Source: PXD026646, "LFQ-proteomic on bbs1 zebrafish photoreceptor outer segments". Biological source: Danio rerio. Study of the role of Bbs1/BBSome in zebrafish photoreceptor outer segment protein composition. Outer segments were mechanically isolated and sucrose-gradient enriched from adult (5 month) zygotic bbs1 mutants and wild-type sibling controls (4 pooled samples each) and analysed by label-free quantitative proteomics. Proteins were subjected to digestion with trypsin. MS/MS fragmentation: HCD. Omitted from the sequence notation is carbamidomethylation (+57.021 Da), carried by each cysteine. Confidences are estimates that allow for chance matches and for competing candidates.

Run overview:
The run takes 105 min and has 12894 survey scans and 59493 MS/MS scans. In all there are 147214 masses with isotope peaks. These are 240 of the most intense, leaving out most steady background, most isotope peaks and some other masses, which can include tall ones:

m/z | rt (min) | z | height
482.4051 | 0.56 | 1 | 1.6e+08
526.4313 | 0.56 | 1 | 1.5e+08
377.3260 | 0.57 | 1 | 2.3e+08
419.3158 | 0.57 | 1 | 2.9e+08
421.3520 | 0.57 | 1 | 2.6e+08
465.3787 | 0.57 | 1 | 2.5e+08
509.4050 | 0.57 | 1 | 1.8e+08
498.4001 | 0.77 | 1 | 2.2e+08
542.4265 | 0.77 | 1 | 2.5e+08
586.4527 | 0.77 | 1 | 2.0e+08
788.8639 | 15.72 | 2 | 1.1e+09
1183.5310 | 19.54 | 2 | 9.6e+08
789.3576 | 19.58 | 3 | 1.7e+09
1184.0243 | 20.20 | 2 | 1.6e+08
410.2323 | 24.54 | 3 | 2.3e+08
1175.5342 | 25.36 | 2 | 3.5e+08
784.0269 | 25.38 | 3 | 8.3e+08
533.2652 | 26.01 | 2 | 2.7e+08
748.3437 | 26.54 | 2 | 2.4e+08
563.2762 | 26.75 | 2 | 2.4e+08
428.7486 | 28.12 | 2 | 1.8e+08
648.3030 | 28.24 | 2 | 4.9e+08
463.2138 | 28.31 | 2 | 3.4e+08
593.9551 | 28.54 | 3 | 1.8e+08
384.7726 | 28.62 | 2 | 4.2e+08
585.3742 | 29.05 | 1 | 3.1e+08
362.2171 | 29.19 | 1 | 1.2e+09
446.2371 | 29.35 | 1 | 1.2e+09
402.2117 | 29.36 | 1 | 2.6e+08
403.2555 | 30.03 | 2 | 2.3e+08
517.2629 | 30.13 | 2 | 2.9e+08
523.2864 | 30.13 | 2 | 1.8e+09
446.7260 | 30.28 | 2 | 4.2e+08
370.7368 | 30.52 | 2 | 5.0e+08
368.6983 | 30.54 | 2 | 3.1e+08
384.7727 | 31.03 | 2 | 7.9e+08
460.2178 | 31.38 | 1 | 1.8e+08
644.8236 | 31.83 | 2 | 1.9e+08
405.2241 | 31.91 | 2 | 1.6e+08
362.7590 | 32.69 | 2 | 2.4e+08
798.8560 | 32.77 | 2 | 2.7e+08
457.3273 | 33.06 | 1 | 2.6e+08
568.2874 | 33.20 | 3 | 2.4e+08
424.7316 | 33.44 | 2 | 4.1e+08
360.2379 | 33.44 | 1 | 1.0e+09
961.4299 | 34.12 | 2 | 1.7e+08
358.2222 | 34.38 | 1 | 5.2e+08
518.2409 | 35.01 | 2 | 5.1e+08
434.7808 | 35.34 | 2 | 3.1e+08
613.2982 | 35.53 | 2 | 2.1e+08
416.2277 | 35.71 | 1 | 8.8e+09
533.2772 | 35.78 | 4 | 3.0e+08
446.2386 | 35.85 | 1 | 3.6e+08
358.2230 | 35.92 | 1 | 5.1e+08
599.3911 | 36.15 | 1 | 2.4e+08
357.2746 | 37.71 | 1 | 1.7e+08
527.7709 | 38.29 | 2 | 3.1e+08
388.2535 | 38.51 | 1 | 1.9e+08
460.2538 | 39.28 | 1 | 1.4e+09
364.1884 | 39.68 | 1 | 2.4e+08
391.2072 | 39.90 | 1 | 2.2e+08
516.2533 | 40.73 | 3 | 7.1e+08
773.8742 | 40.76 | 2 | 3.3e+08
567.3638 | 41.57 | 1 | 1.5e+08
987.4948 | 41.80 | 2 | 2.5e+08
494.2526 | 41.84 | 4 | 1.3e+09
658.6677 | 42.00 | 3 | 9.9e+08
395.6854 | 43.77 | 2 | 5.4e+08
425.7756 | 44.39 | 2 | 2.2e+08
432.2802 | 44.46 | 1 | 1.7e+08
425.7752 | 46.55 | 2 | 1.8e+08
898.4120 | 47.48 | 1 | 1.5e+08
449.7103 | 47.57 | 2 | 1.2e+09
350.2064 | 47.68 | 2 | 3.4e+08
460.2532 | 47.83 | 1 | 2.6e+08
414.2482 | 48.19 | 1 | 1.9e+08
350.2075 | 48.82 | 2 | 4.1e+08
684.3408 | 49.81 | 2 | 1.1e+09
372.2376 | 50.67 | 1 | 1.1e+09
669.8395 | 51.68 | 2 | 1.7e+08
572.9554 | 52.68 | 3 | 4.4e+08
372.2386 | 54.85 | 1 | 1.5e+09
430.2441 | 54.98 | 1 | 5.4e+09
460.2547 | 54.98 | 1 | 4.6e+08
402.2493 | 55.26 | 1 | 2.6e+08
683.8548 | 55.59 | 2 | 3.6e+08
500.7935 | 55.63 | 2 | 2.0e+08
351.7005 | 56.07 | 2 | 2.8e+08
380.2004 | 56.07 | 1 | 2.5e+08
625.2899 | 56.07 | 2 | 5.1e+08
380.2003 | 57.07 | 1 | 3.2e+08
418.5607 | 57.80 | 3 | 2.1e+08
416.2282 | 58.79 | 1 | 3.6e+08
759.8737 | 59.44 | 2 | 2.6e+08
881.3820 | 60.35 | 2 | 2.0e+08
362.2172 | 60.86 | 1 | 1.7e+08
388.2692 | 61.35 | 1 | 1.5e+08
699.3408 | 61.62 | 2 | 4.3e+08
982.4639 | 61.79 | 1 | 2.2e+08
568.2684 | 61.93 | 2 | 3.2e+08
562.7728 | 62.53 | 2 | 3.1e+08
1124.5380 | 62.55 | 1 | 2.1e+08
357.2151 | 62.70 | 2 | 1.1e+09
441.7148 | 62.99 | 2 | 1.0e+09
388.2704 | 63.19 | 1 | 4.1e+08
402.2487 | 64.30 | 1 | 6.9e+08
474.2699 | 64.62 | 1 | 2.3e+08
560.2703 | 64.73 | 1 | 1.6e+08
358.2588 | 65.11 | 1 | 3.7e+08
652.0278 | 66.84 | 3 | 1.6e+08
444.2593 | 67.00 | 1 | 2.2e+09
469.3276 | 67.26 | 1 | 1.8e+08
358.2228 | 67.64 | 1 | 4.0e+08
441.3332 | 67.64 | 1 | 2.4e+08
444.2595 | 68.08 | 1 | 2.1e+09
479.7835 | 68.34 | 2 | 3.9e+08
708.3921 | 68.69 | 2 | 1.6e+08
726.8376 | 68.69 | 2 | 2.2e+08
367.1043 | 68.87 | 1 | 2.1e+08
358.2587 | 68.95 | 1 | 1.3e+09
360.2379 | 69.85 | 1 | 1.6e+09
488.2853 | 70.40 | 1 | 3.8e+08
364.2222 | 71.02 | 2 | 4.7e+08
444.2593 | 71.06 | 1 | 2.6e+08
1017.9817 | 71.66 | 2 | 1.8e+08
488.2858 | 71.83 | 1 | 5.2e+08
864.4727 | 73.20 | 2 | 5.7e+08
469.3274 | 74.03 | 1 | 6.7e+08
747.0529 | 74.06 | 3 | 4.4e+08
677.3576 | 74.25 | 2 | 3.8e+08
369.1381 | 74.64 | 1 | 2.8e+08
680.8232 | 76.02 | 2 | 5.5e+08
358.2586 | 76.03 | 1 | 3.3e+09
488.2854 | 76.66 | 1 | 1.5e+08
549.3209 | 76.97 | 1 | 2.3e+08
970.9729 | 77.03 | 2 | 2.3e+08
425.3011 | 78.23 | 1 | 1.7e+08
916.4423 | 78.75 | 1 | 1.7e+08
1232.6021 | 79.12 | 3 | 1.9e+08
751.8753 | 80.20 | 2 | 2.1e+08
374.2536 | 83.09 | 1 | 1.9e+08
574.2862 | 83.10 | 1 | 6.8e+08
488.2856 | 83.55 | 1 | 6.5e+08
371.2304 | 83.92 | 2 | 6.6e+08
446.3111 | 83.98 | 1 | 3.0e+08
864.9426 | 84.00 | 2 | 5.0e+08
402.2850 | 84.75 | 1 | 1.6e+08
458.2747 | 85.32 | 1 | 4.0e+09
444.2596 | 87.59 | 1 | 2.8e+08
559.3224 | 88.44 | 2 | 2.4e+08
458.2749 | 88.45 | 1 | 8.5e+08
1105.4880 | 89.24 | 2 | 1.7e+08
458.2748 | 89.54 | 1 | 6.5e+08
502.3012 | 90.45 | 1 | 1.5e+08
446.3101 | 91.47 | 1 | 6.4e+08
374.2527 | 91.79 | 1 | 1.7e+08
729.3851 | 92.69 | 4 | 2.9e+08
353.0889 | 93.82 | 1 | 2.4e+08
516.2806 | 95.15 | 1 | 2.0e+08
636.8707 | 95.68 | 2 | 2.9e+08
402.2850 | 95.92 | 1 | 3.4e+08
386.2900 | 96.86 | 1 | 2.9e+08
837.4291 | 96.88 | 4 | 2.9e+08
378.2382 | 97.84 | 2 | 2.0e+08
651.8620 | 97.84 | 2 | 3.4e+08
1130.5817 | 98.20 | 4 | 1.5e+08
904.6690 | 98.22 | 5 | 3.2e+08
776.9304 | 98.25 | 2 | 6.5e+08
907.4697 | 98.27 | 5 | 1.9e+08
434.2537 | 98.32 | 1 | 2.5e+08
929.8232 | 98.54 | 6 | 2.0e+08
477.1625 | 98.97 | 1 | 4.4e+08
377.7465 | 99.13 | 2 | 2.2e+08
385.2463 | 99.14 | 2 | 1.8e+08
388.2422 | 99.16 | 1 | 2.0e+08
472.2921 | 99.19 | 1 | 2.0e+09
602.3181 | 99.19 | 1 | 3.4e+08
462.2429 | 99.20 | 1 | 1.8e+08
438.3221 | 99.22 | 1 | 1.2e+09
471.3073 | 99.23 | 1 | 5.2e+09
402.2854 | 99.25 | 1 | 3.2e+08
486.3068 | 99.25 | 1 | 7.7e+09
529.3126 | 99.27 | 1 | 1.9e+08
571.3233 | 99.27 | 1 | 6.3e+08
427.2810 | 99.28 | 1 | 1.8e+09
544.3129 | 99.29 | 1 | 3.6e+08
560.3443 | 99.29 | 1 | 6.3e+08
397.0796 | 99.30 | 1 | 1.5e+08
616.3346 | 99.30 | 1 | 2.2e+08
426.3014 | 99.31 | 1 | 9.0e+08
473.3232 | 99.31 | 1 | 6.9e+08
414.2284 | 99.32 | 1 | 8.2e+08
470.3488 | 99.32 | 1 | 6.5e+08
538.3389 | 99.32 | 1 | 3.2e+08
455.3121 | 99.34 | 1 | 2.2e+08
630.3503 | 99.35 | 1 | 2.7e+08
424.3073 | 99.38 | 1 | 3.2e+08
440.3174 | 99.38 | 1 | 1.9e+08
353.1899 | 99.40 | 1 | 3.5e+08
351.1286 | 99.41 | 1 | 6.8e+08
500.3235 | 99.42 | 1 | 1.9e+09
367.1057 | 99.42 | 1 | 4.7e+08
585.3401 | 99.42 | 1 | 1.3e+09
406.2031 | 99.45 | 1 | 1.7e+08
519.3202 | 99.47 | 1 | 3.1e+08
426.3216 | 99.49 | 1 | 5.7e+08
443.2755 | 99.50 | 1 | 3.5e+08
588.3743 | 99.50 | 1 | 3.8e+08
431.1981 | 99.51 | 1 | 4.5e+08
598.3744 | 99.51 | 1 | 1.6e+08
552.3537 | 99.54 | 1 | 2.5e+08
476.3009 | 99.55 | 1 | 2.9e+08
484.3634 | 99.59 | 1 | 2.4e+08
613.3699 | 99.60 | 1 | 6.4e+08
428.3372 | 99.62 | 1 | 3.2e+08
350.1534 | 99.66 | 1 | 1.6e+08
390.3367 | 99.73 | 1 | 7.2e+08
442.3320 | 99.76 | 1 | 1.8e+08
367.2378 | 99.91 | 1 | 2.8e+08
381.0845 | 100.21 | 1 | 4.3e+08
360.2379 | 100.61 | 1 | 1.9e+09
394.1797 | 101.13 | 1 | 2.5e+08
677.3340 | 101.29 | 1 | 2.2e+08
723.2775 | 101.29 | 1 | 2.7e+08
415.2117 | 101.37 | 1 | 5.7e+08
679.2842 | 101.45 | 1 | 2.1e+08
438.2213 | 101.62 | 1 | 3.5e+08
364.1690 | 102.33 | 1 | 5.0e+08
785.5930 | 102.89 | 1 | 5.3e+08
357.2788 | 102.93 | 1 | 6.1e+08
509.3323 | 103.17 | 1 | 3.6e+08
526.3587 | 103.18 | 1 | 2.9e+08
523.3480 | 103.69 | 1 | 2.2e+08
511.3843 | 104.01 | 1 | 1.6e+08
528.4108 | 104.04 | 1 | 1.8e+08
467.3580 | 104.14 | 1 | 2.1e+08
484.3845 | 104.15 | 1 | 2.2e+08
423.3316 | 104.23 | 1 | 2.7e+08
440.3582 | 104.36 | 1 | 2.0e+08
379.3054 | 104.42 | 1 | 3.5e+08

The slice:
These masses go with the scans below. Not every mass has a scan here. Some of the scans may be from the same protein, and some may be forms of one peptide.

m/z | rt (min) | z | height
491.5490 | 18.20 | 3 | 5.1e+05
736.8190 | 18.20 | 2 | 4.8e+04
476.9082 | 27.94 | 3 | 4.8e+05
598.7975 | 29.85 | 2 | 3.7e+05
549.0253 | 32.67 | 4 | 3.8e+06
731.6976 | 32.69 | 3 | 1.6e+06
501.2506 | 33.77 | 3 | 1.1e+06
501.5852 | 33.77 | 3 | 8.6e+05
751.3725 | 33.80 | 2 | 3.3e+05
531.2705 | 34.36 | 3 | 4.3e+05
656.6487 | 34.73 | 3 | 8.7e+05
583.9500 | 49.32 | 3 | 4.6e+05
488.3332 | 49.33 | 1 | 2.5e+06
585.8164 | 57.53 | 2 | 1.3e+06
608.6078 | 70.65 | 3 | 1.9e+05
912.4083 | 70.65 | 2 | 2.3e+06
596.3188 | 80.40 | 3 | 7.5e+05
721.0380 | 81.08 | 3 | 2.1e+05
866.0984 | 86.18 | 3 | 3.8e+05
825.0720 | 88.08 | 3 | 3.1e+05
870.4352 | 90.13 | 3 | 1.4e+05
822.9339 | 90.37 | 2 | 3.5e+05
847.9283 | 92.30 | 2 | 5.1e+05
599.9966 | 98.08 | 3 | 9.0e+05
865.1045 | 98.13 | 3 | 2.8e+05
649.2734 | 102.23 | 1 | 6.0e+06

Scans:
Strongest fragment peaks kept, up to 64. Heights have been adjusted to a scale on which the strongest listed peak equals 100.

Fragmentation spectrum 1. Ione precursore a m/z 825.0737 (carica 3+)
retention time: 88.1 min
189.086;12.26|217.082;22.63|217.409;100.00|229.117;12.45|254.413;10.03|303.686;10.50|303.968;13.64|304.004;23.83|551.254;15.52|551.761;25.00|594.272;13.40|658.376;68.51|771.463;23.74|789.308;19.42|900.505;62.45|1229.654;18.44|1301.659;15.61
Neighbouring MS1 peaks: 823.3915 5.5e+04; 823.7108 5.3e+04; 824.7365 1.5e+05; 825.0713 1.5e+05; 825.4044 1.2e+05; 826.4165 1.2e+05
Best match: SELDDTQIQAAADDVELPTELAK at M+1 (tentative, 60%)
Protein: Complexin-3-like isoform X1 (cplx3a, D2K289), if the peptide is right
Assigned peaks:
189.086: a2
217.082: b2
229.117: internal LD
658.376: y6
771.463: y7
900.505: y8

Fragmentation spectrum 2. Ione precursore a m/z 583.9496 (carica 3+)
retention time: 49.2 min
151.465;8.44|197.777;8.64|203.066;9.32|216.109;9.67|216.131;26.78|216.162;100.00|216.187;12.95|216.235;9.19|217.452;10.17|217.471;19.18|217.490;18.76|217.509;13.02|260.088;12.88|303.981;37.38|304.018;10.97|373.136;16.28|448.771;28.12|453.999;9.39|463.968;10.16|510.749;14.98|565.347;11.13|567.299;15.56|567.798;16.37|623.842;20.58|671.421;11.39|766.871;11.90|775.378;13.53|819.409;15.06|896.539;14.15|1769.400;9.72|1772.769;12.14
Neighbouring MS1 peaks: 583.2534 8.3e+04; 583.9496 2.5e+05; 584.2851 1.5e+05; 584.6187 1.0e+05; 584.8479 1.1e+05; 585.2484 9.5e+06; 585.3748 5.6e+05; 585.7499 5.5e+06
Best match: [+42.0106]-ASDGMILTNHDHQIR (fairly confident, 90%)
Protein: Gephyrin (gphnb, A0A8M9PSF7)
Assigned peaks:
373.136: b4
510.749: y8²⁺
567.299: y9²⁺
567.798: y9²⁺ M+1
623.842: y10²⁺
766.871: y13-NH3²⁺
775.378: y13²⁺

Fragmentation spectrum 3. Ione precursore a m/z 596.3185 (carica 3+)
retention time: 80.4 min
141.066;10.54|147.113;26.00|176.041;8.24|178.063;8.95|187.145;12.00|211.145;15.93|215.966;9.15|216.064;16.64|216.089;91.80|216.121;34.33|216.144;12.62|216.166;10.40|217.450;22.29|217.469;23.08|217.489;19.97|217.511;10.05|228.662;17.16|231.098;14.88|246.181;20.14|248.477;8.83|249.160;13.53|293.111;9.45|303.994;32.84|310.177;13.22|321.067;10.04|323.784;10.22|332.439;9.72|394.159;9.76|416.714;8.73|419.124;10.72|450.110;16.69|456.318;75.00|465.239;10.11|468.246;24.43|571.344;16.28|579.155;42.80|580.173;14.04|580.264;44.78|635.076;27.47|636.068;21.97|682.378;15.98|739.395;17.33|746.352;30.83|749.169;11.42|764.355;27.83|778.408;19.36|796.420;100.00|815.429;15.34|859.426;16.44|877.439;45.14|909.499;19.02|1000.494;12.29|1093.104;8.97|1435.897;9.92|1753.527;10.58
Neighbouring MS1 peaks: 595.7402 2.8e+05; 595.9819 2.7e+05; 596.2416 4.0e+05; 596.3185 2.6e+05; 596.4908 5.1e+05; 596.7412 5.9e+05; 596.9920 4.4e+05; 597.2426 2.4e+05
Best match: DLVHDPSLLGGTISAYK at M+1 (confident, 99%)
Protein: Gephyrin (gphnb, A0A8M9PSF7)
Assigned peaks:
147.113: y1
310.177: y2
465.239: b4
468.246: y4
580.264: b5
682.378: y6
739.395: y7
746.352: b7-H2O
764.355: b7
778.408: y8-H2O
796.420: y8
859.426: b8-H2O
877.439: b8
909.499: y9

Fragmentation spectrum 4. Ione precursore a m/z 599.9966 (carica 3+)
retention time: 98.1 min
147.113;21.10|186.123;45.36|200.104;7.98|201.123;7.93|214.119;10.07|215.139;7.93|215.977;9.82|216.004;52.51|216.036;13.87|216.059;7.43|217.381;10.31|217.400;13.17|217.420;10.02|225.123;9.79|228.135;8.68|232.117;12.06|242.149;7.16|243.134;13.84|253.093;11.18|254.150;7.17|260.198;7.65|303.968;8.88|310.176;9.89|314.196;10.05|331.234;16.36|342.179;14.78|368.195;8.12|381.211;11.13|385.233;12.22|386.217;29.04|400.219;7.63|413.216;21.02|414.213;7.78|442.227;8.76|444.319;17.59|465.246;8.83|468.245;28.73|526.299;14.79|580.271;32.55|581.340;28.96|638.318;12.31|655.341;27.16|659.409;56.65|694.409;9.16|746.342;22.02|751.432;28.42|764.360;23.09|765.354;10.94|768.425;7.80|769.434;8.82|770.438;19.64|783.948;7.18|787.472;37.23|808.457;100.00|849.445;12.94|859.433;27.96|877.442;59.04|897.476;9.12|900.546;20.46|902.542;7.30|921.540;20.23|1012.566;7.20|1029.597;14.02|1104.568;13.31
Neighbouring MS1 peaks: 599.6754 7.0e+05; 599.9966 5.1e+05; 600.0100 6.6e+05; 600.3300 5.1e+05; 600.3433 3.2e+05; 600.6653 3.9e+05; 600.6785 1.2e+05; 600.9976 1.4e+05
Best match: DLVHDPSLLGGIISAYK (confident, 99%)
Protein: a variant or close relative of Gephyrin (gphnb, A0A8M9PSF7)
Assigned peaks:
147.113: y1
201.123: a2
228.135: internal LGG
310.176: y2
381.211: y3
465.246: b4
468.245: y4
580.271: b5
694.409: y6
746.342: b7-H2O
751.432: y7
764.360: b7
808.457: y8
849.445: a8
859.433: b8-H2O
877.442: b8
921.540: y9
1104.568: b11
Apparently also in the isolation window: NVQALEIELQSQLALK, charge 3, m/z 599.68; its peaks: b2 214.119, y2 260.198, y3 331.234, b3 342.179, b4 413.216, y4 444.319, b5 526.299, b6 655.341, y6 659.409, b7 768.425, y7 787.472, y8 900.546, y9 1029.597

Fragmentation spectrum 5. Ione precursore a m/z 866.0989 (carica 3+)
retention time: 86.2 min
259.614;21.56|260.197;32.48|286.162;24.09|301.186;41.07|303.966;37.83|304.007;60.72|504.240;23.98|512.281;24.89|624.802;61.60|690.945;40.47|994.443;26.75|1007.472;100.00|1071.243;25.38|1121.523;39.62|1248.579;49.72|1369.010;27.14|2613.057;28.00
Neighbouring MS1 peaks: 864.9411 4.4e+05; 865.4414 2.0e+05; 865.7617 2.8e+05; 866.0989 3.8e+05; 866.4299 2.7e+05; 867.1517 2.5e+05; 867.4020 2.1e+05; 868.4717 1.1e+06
Best match: FPVVAVM[+15.9949]STGNELLNPEDDLHPGK at M+1 (tentative, 60%)
Protein: a variant or close relative of Gephyrin (gphnb, A0A8M9PSF7), if the peptide is right
Assigned peaks:
301.186: y3
504.240: y9²⁺
1007.472: y9
1121.523: y10
1248.579: b12

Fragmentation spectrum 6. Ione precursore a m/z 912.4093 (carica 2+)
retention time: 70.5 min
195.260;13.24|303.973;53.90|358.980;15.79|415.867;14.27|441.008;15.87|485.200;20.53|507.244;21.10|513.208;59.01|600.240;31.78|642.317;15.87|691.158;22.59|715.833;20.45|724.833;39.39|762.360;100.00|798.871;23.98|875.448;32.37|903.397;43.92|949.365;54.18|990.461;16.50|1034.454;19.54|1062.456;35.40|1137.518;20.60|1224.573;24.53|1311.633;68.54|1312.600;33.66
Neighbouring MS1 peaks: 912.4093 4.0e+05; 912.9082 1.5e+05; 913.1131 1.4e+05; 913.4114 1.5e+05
Best match: [+42.0106]-ADFHSSFDLPSAGSSEK (fairly confident, 90%)
Protein: Mitochondrial import inner membrane translocase subunit (timm8b, B3DGI9)
Assigned peaks:
507.244: y5
513.208: b4
600.240: b5
715.833: y14-H2O²⁺
724.833: y14²⁺
762.360: y8
875.448: y9
903.397: p-H2O²⁺
949.365: b8
990.461: y10
1034.454: a9
1062.456: b9
1224.573: y12

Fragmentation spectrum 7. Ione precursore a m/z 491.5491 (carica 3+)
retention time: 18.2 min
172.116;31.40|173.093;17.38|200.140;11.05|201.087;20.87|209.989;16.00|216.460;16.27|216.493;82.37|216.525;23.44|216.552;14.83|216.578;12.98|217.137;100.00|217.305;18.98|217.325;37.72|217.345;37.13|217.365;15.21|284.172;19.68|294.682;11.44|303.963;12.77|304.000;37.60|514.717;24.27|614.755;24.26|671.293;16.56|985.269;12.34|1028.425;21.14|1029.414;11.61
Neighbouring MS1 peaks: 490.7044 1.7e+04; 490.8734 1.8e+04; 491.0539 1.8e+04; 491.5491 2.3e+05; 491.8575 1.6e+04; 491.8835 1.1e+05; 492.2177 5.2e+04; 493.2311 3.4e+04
Best match: MIAEDNQEEEHK (fairly confident, 90%)
Protein: Complexin-3-like isoform X1 (cplx3a, D2K289)
Assigned peaks:
217.137: a2
284.172: y2
514.717: y8²⁺
614.755: y10²⁺
671.293: y5
1028.425: y8

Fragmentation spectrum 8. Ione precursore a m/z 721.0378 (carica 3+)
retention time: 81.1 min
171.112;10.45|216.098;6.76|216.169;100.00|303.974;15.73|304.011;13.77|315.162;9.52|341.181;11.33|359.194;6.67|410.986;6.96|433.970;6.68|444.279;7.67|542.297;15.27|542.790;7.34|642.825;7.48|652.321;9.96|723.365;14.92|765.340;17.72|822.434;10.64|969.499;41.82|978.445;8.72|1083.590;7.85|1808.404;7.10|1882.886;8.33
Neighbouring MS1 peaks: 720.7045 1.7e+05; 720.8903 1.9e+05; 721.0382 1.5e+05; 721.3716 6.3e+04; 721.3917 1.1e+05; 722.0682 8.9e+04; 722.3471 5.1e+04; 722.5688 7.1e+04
Best match: QSVLGQITNIQNVDM[+15.9949]DQLK at M+1 (tentative, 60%)
Protein: Complexin-3-like isoform X1 (cplx3a, D2K289), if the peptide is right
Assigned peaks:
216.098: b2
315.162: b3
765.340: y6
978.445: y8
1882.886: b17-H2O

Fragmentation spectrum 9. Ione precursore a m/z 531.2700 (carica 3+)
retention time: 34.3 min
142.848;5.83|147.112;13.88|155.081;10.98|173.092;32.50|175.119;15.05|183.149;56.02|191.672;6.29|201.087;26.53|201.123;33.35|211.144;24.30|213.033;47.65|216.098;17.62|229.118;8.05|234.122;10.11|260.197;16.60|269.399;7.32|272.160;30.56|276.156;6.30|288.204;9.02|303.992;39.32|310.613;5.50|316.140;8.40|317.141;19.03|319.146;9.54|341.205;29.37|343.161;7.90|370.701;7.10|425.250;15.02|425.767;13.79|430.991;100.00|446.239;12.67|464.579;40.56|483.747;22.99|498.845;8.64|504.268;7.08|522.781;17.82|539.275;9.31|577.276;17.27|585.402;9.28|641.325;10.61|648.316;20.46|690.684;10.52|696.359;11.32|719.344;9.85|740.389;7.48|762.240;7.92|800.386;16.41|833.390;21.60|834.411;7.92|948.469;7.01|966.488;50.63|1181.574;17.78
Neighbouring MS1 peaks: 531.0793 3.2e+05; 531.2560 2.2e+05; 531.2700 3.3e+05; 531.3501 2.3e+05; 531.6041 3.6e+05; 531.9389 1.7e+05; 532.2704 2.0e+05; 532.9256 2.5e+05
Best match: AEPISQPEVHVEEK (confident, 99%)
Protein: Ras GTPase-activating protein-binding protein 1 isoform X1 (g3bp1, A0A8M2BKD5)
Assigned peaks:
147.112: y1
173.092: a2
201.087: b2
276.156: y2
370.701: y6²⁺
464.579: y12³⁺
483.747: y8²⁺
504.268: y4
641.325: y5
696.359: y12²⁺
740.389: y6
948.469: y8-H2O
966.488: y8
1181.574: y10
Apparently also in the isolation window: DINAAMAAER, charge 2, m/z 531.26; its peaks: y1 175.119, b2 229.118, b3 343.161, y4 446.239, y5 577.276, y6 648.316, y8 833.390

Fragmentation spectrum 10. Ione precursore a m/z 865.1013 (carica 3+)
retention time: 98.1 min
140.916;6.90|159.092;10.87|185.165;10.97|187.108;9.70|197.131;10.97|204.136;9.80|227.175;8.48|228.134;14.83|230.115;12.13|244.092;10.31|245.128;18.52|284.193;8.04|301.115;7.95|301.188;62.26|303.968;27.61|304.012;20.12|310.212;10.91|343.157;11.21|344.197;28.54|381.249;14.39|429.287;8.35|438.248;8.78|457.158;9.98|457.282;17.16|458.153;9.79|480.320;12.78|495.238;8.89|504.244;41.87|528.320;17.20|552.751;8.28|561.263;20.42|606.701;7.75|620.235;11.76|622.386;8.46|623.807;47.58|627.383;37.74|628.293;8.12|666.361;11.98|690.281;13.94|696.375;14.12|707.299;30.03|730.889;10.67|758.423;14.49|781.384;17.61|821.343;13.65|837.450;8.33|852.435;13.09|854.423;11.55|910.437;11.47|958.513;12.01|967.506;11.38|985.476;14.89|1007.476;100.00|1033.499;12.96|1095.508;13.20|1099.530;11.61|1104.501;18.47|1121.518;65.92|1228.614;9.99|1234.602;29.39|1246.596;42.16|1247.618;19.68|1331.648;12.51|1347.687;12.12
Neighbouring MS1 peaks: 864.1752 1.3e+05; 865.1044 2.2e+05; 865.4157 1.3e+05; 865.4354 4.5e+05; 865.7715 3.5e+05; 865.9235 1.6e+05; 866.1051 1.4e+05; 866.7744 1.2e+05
Best match: FPVIAVMSTGNELLNPEDDLHPGK (confident, 98%)
Protein: Gephyrin (gphnb, A0A8M9PSF7)
Assigned peaks:
187.108: y2-NH3
204.136: y2
227.175: internal LL
228.134: internal LN
244.092: internal NE
245.128: b2
301.115: internal GNE
301.188: y3
310.212: internal PVI
344.197: b3
381.249: internal PVIA
429.287: a4
438.248: y4
457.158: internal PEDD
457.282: b4
480.320: internal PVIAV
495.238: y9-H2O²⁺
504.244: y9²⁺
528.320: b5
552.751: y10-NH3²⁺
561.263: y10²⁺
627.383: b6
666.361: y6
707.299: internal PEDDLH
758.423: b7
781.384: y7
910.437: y8
1007.476: y9
1033.499: y19²⁺
1104.501: y10-NH3
1121.518: y10
1228.614: b12-H2O
1234.602: y11
1246.596: b12
1347.687: y12

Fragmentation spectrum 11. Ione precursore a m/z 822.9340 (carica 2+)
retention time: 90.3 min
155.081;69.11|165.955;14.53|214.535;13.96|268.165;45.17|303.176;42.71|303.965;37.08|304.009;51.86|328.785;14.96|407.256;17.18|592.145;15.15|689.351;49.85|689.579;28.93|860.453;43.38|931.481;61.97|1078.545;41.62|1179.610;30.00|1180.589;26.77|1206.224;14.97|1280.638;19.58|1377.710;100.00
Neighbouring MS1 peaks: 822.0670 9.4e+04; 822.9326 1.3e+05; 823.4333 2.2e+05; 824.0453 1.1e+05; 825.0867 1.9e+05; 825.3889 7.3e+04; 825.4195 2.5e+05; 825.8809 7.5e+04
Best match: PGLPTTFATLDIDGAR (confident, 99%)
Protein: a variant or close relative of Gephyrin (gphnb, A0A8M9PSF7)
Assigned peaks:
155.081: b2
268.165: b3
303.176: y3
689.351: y13²⁺
860.453: y8
931.481: y9
1078.545: y10
1179.610: y11
1280.638: y12
1377.710: y13

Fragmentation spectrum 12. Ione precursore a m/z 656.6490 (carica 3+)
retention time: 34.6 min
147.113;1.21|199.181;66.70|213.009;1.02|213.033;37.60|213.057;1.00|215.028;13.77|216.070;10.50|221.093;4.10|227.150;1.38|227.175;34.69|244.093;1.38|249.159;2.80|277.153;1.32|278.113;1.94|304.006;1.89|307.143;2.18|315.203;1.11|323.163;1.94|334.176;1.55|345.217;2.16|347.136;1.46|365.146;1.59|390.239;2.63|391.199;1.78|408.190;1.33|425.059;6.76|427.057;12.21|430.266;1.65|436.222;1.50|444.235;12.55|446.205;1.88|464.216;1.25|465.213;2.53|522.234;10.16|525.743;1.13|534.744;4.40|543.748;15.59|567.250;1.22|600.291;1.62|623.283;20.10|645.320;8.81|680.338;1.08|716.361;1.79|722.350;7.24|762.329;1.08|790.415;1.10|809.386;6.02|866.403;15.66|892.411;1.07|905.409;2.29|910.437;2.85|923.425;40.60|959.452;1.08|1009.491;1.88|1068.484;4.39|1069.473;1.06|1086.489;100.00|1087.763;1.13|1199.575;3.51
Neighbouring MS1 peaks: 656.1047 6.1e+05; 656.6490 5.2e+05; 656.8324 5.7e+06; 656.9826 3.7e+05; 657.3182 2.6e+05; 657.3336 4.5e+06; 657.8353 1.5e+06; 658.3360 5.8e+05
Best match: ASDGHVLTEVNEAPTANDK (fairly confident, 90%)
Protein: Transporter (slc6a1b, Q5U3E5)
Assigned peaks:
147.113: y1
323.163: y6²⁺
391.199: b8²⁺
567.250: b6
645.320: y6
680.338: b7
716.361: y7
892.411: b9-H2O
910.437: b9
959.452: y9
1009.491: b10

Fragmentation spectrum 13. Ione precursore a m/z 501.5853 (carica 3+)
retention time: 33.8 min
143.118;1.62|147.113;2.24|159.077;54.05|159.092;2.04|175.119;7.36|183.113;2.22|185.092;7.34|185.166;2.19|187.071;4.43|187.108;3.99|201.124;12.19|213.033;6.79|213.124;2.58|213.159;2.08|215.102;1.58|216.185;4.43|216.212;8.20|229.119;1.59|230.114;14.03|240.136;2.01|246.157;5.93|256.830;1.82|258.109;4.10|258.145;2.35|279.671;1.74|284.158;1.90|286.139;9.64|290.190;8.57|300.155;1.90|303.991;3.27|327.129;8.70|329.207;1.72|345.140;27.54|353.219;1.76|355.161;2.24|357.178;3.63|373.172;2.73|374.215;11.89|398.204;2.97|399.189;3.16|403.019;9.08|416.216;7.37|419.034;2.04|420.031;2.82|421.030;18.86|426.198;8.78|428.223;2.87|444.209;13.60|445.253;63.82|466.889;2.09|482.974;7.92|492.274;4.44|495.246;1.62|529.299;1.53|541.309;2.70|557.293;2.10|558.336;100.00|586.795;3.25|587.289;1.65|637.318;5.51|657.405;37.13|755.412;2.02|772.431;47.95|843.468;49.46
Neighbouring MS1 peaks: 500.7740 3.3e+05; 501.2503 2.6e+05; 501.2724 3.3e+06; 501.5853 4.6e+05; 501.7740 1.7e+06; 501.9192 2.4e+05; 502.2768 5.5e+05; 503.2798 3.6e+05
Best match: DLTGGLEEKPEGEK at M+1 (tentative, 50%)
Protein: Complexin-3-like isoform X1 (cplx3a, D2K289), if the peptide is right
Assigned peaks:
147.113: y1
201.124: a2
229.119: b2
258.145: y2-H2O
416.216: a5
426.198: b5-H2O
444.209: b5
495.246: p-H2O³⁺
529.299: a6
557.293: b6
586.795: y11²⁺
637.318: y12²⁺

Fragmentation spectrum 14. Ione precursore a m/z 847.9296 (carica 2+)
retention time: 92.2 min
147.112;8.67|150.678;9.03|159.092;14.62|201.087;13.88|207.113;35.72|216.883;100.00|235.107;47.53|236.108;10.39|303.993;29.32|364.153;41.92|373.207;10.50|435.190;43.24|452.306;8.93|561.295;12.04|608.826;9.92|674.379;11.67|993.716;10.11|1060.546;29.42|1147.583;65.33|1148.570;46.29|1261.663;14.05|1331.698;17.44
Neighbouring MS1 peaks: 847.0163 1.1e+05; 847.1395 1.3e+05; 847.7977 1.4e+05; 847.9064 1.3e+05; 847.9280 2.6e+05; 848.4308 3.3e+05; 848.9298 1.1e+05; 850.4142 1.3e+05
Best match: AYEAISGTDILDAIDK (confident, 99%)
Protein: Annexin (anxa13, Q6PHG3)
Assigned peaks:
147.112: y1
201.087: internal EA
207.113: a2
235.107: b2
364.153: b3
435.190: b4
561.295: y5
674.379: y6
1060.546: y10
1147.583: y11
1331.698: y13

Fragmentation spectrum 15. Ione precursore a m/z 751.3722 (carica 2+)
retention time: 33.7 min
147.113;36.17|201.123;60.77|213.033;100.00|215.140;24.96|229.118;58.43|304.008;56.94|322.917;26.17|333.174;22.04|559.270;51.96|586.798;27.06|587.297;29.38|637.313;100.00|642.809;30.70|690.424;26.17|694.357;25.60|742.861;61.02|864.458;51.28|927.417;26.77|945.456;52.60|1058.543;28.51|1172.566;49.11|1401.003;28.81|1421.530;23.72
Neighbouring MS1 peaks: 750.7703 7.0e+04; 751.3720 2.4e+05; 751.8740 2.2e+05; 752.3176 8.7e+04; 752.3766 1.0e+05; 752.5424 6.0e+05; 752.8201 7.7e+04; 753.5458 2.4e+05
Best match: DLTGGLEEKPEGEK (confident, 99%)
Protein: Complexin-3-like isoform X1 (cplx3a, D2K289)
Assigned peaks:
147.113: y1
201.123: a2
215.140: internal LT
229.118: b2
333.174: y3
559.270: y5
586.798: y11²⁺
587.297: y11²⁺ M+1
637.313: y12²⁺
742.861: p-NH3²⁺
945.456: y8
1058.543: y9
1172.566: y11

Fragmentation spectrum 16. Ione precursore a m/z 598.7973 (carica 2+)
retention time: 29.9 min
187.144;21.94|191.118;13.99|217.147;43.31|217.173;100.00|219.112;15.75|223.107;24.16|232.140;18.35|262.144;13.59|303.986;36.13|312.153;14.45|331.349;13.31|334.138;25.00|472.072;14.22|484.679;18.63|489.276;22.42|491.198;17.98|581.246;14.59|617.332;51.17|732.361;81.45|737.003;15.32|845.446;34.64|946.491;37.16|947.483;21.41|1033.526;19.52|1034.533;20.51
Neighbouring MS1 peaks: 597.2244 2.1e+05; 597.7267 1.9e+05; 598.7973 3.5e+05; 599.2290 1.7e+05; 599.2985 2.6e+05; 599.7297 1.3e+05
Best match: YSTLDQVQSR (confident, 99%)
Protein: a variant or close relative of Gephyrin (gphnb, A0A8M9PSF7)
Assigned peaks:
223.107: a2
334.138: b3-H2O
489.276: y4
617.332: y5
732.361: y6
845.446: y7
946.491: y8
1033.526: y9
1034.533: y9 M+1

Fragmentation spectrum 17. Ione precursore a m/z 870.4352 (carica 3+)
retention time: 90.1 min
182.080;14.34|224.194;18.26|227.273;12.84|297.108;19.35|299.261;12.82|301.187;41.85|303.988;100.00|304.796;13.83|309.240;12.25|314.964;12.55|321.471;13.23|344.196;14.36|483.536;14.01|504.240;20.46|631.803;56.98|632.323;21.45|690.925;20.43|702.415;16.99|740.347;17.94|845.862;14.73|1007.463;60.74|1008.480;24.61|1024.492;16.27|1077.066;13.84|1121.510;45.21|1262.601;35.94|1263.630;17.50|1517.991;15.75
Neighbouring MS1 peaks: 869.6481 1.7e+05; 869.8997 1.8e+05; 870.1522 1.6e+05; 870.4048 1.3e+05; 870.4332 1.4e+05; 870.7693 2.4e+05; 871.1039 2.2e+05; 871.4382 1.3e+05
Compared with scan 10, the neutral mass is about 16.00 Da heavier. The peaks in common include that scan's b3, y3, y9, y9²⁺ and y10. Shifted by that mass: scan 10's b12 to 1262.601.
Best match: FPVIAVM[+15.9949]STGNELLNPEDDLHPGK (tentative, 60%)
Protein: Gephyrin (gphnb, A0A8M9PSF7), if the peptide is right
Assigned peaks:
301.187: y3
344.196: b3
504.240: y9²⁺
1007.463: y9
1121.510: y10
1262.601: b12

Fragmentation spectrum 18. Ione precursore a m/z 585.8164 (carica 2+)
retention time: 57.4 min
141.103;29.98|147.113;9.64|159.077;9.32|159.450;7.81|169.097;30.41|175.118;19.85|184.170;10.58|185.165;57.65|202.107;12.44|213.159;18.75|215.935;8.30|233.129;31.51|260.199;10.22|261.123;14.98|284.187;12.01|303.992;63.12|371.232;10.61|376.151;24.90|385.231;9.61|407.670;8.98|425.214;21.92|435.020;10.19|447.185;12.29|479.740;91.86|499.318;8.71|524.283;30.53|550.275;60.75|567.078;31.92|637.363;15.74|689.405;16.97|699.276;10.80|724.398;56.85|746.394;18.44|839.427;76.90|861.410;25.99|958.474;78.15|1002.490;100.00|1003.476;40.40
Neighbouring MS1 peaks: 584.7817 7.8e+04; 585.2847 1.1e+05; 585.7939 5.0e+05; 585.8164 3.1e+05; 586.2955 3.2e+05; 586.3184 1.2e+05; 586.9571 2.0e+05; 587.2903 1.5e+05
Best match: IVPDEIDEIK (confident, 99%)
Protein: Gephyrin (gphnb, A0A8M9PSF7)
Assigned peaks:
147.113: y1
185.165: a2
213.159: b2
260.199: y2
371.232: y3-H2O
479.740: y8²⁺
746.394: y6
861.410: y7
958.474: y8

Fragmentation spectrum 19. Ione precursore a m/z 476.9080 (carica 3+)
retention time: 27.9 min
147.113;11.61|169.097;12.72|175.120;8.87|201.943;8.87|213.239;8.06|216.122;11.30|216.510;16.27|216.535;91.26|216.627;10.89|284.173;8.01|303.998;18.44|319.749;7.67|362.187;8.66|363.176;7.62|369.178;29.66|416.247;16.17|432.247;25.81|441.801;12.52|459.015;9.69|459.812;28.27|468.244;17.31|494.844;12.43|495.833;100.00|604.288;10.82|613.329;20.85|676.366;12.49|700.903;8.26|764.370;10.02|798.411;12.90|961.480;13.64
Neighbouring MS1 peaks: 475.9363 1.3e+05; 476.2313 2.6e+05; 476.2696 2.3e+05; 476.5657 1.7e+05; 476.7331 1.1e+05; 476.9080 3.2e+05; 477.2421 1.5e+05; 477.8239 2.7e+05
Best match: PAEAVYGQSEIHK (confident, 99%)
Protein: Ras GTPase-activating protein-binding protein 1 isoform X1 (g3bp1, A0A8M2BKD5)
Assigned peaks:
147.113: y1
169.097: b2
284.173: y2
362.187: y6-H2O²⁺
369.178: b4
468.244: b5
613.329: y5
798.411: y7
961.480: y8

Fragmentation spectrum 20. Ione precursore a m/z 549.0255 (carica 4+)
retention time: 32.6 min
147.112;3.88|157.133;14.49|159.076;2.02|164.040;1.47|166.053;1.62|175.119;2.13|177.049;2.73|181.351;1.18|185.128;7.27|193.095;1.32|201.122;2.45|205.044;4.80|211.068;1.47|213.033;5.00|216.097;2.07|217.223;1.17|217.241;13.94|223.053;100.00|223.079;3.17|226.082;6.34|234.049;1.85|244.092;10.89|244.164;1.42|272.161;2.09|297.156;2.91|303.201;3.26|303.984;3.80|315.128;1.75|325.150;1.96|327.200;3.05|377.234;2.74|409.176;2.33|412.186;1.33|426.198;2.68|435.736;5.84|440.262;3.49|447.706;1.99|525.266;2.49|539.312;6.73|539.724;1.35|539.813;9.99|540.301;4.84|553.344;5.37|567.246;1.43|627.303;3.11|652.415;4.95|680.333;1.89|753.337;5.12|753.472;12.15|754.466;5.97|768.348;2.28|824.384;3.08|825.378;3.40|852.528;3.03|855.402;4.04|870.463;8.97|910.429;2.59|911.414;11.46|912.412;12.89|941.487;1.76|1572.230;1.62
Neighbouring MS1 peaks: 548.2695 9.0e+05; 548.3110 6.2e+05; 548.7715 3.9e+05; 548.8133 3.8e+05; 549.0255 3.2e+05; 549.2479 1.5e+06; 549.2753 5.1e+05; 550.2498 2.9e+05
Relative to scan 12, the neutral mass is about 225.15 Da heavier. The peaks in common include scan 12's b6, b7, b9 and y1. Shifted by that mass, divided by the ion's charge: scan 12's y6 to 870.463 (y8 here), y6²⁺ to 435.736 (y8²⁺ here).
Best match: ASDGHVLTEVNEAPTANDKPK (fairly confident, 90%)
Protein: Transporter (slc6a1b, Q5U3E5)
Assigned peaks:
147.112: y1
159.076: b2
244.164: y2
435.736: y8²⁺
567.246: b6
680.333: b7
870.463: y8
910.429: b9
911.414: b18²⁺
Apparently also in the isolation window: ENVTVLHGVK, charge 2, m/z 548.31; its peaks: b2 244.092, y3 303.201, y4 440.262, y5 553.344, y6 652.415, y8 852.528

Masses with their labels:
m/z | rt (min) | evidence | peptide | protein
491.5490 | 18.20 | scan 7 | MIAEDNQEEEHK | cplx3a
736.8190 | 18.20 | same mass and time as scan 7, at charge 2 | MIAEDNQEEEHK | cplx3a
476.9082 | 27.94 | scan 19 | PAEAVYGQSEIHK | g3bp1
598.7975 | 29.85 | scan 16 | YSTLDQVQSR | a variant or close relative of gphnb
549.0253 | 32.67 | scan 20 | ASDGHVLTEVNEAPTANDKPK | slc6a1b
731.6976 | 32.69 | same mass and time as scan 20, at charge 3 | ASDGHVLTEVNEAPTANDKPK | slc6a1b
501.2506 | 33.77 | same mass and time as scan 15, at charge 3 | DLTGGLEEKPEGEK | cplx3a
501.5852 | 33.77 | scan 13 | DLTGGLEEKPEGEK at M+1 (only a guess) | cplx3a, if the peptide is right
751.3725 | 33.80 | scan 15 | DLTGGLEEKPEGEK | cplx3a
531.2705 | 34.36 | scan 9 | AEPISQPEVHVEEK | g3bp1
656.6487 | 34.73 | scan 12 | ASDGHVLTEVNEAPTANDK | slc6a1b
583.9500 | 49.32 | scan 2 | [+42.0106]-ASDGMILTNHDHQIR | gphnb
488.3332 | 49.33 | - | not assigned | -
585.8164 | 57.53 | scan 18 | IVPDEIDEIK | gphnb
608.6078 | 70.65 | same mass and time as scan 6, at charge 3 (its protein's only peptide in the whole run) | [+42.0106]-ADFHSSFDLPSAGSSEK | timm8b (rests on one peptide)
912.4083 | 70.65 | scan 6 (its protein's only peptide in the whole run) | [+42.0106]-ADFHSSFDLPSAGSSEK | timm8b (rests on one peptide)
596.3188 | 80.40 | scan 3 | DLVHDPSLLGGTISAYK at M+1 | gphnb
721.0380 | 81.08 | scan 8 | QSVLGQITNIQNVDM[+15.9949]DQLK at M+1 (uncertain) | cplx3a, if the peptide is right
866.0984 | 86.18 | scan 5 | FPVVAVM[+15.9949]STGNELLNPEDDLHPGK at M+1 (uncertain) | a variant or close relative of gphnb, if the peptide is right
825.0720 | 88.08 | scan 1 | SELDDTQIQAAADDVELPTELAK at M+1 (uncertain) | cplx3a, if the peptide is right
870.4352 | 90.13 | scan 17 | FPVIAVM[+15.9949]STGNELLNPEDDLHPGK (uncertain) | gphnb, if the peptide is right
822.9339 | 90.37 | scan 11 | PGLPTTFATLDIDGAR | a variant or close relative of gphnb
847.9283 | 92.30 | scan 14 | AYEAISGTDILDAIDK | anxa13
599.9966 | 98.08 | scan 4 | DLVHDPSLLGGIISAYK | a variant or close relative of gphnb
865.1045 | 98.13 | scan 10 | FPVIAVMSTGNELLNPEDDLHPGK | gphnb
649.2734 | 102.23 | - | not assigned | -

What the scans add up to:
- Scans 2, 3, 4, 10, 11, 16 and 18: 7 peptides of Gephyrin (gphnb, A0A8M9PSF7) or of its close relatives. Scans 5 and 17 may belong here too.
- Scans 7 and 15: 2 peptides of Complexin-3-like isoform X1 (cplx3a, D2K289). These scans cover residues 15-28 and 105-116 of its 155 residues. Scans 1, 8 and 13 may belong here too.
- Scans 9 and 19: 2 peptides of Ras GTPase-activating protein-binding protein 1 isoform X1 (g3bp1, A0A8M2BKD5). These scans cover residues 51-63 and 213-226 of its 485 residues.
- Scans 12 and 20: 2 peptides of Transporter (slc6a1b, Q5U3E5). These scans cover residues 8-28 of its 600 residues.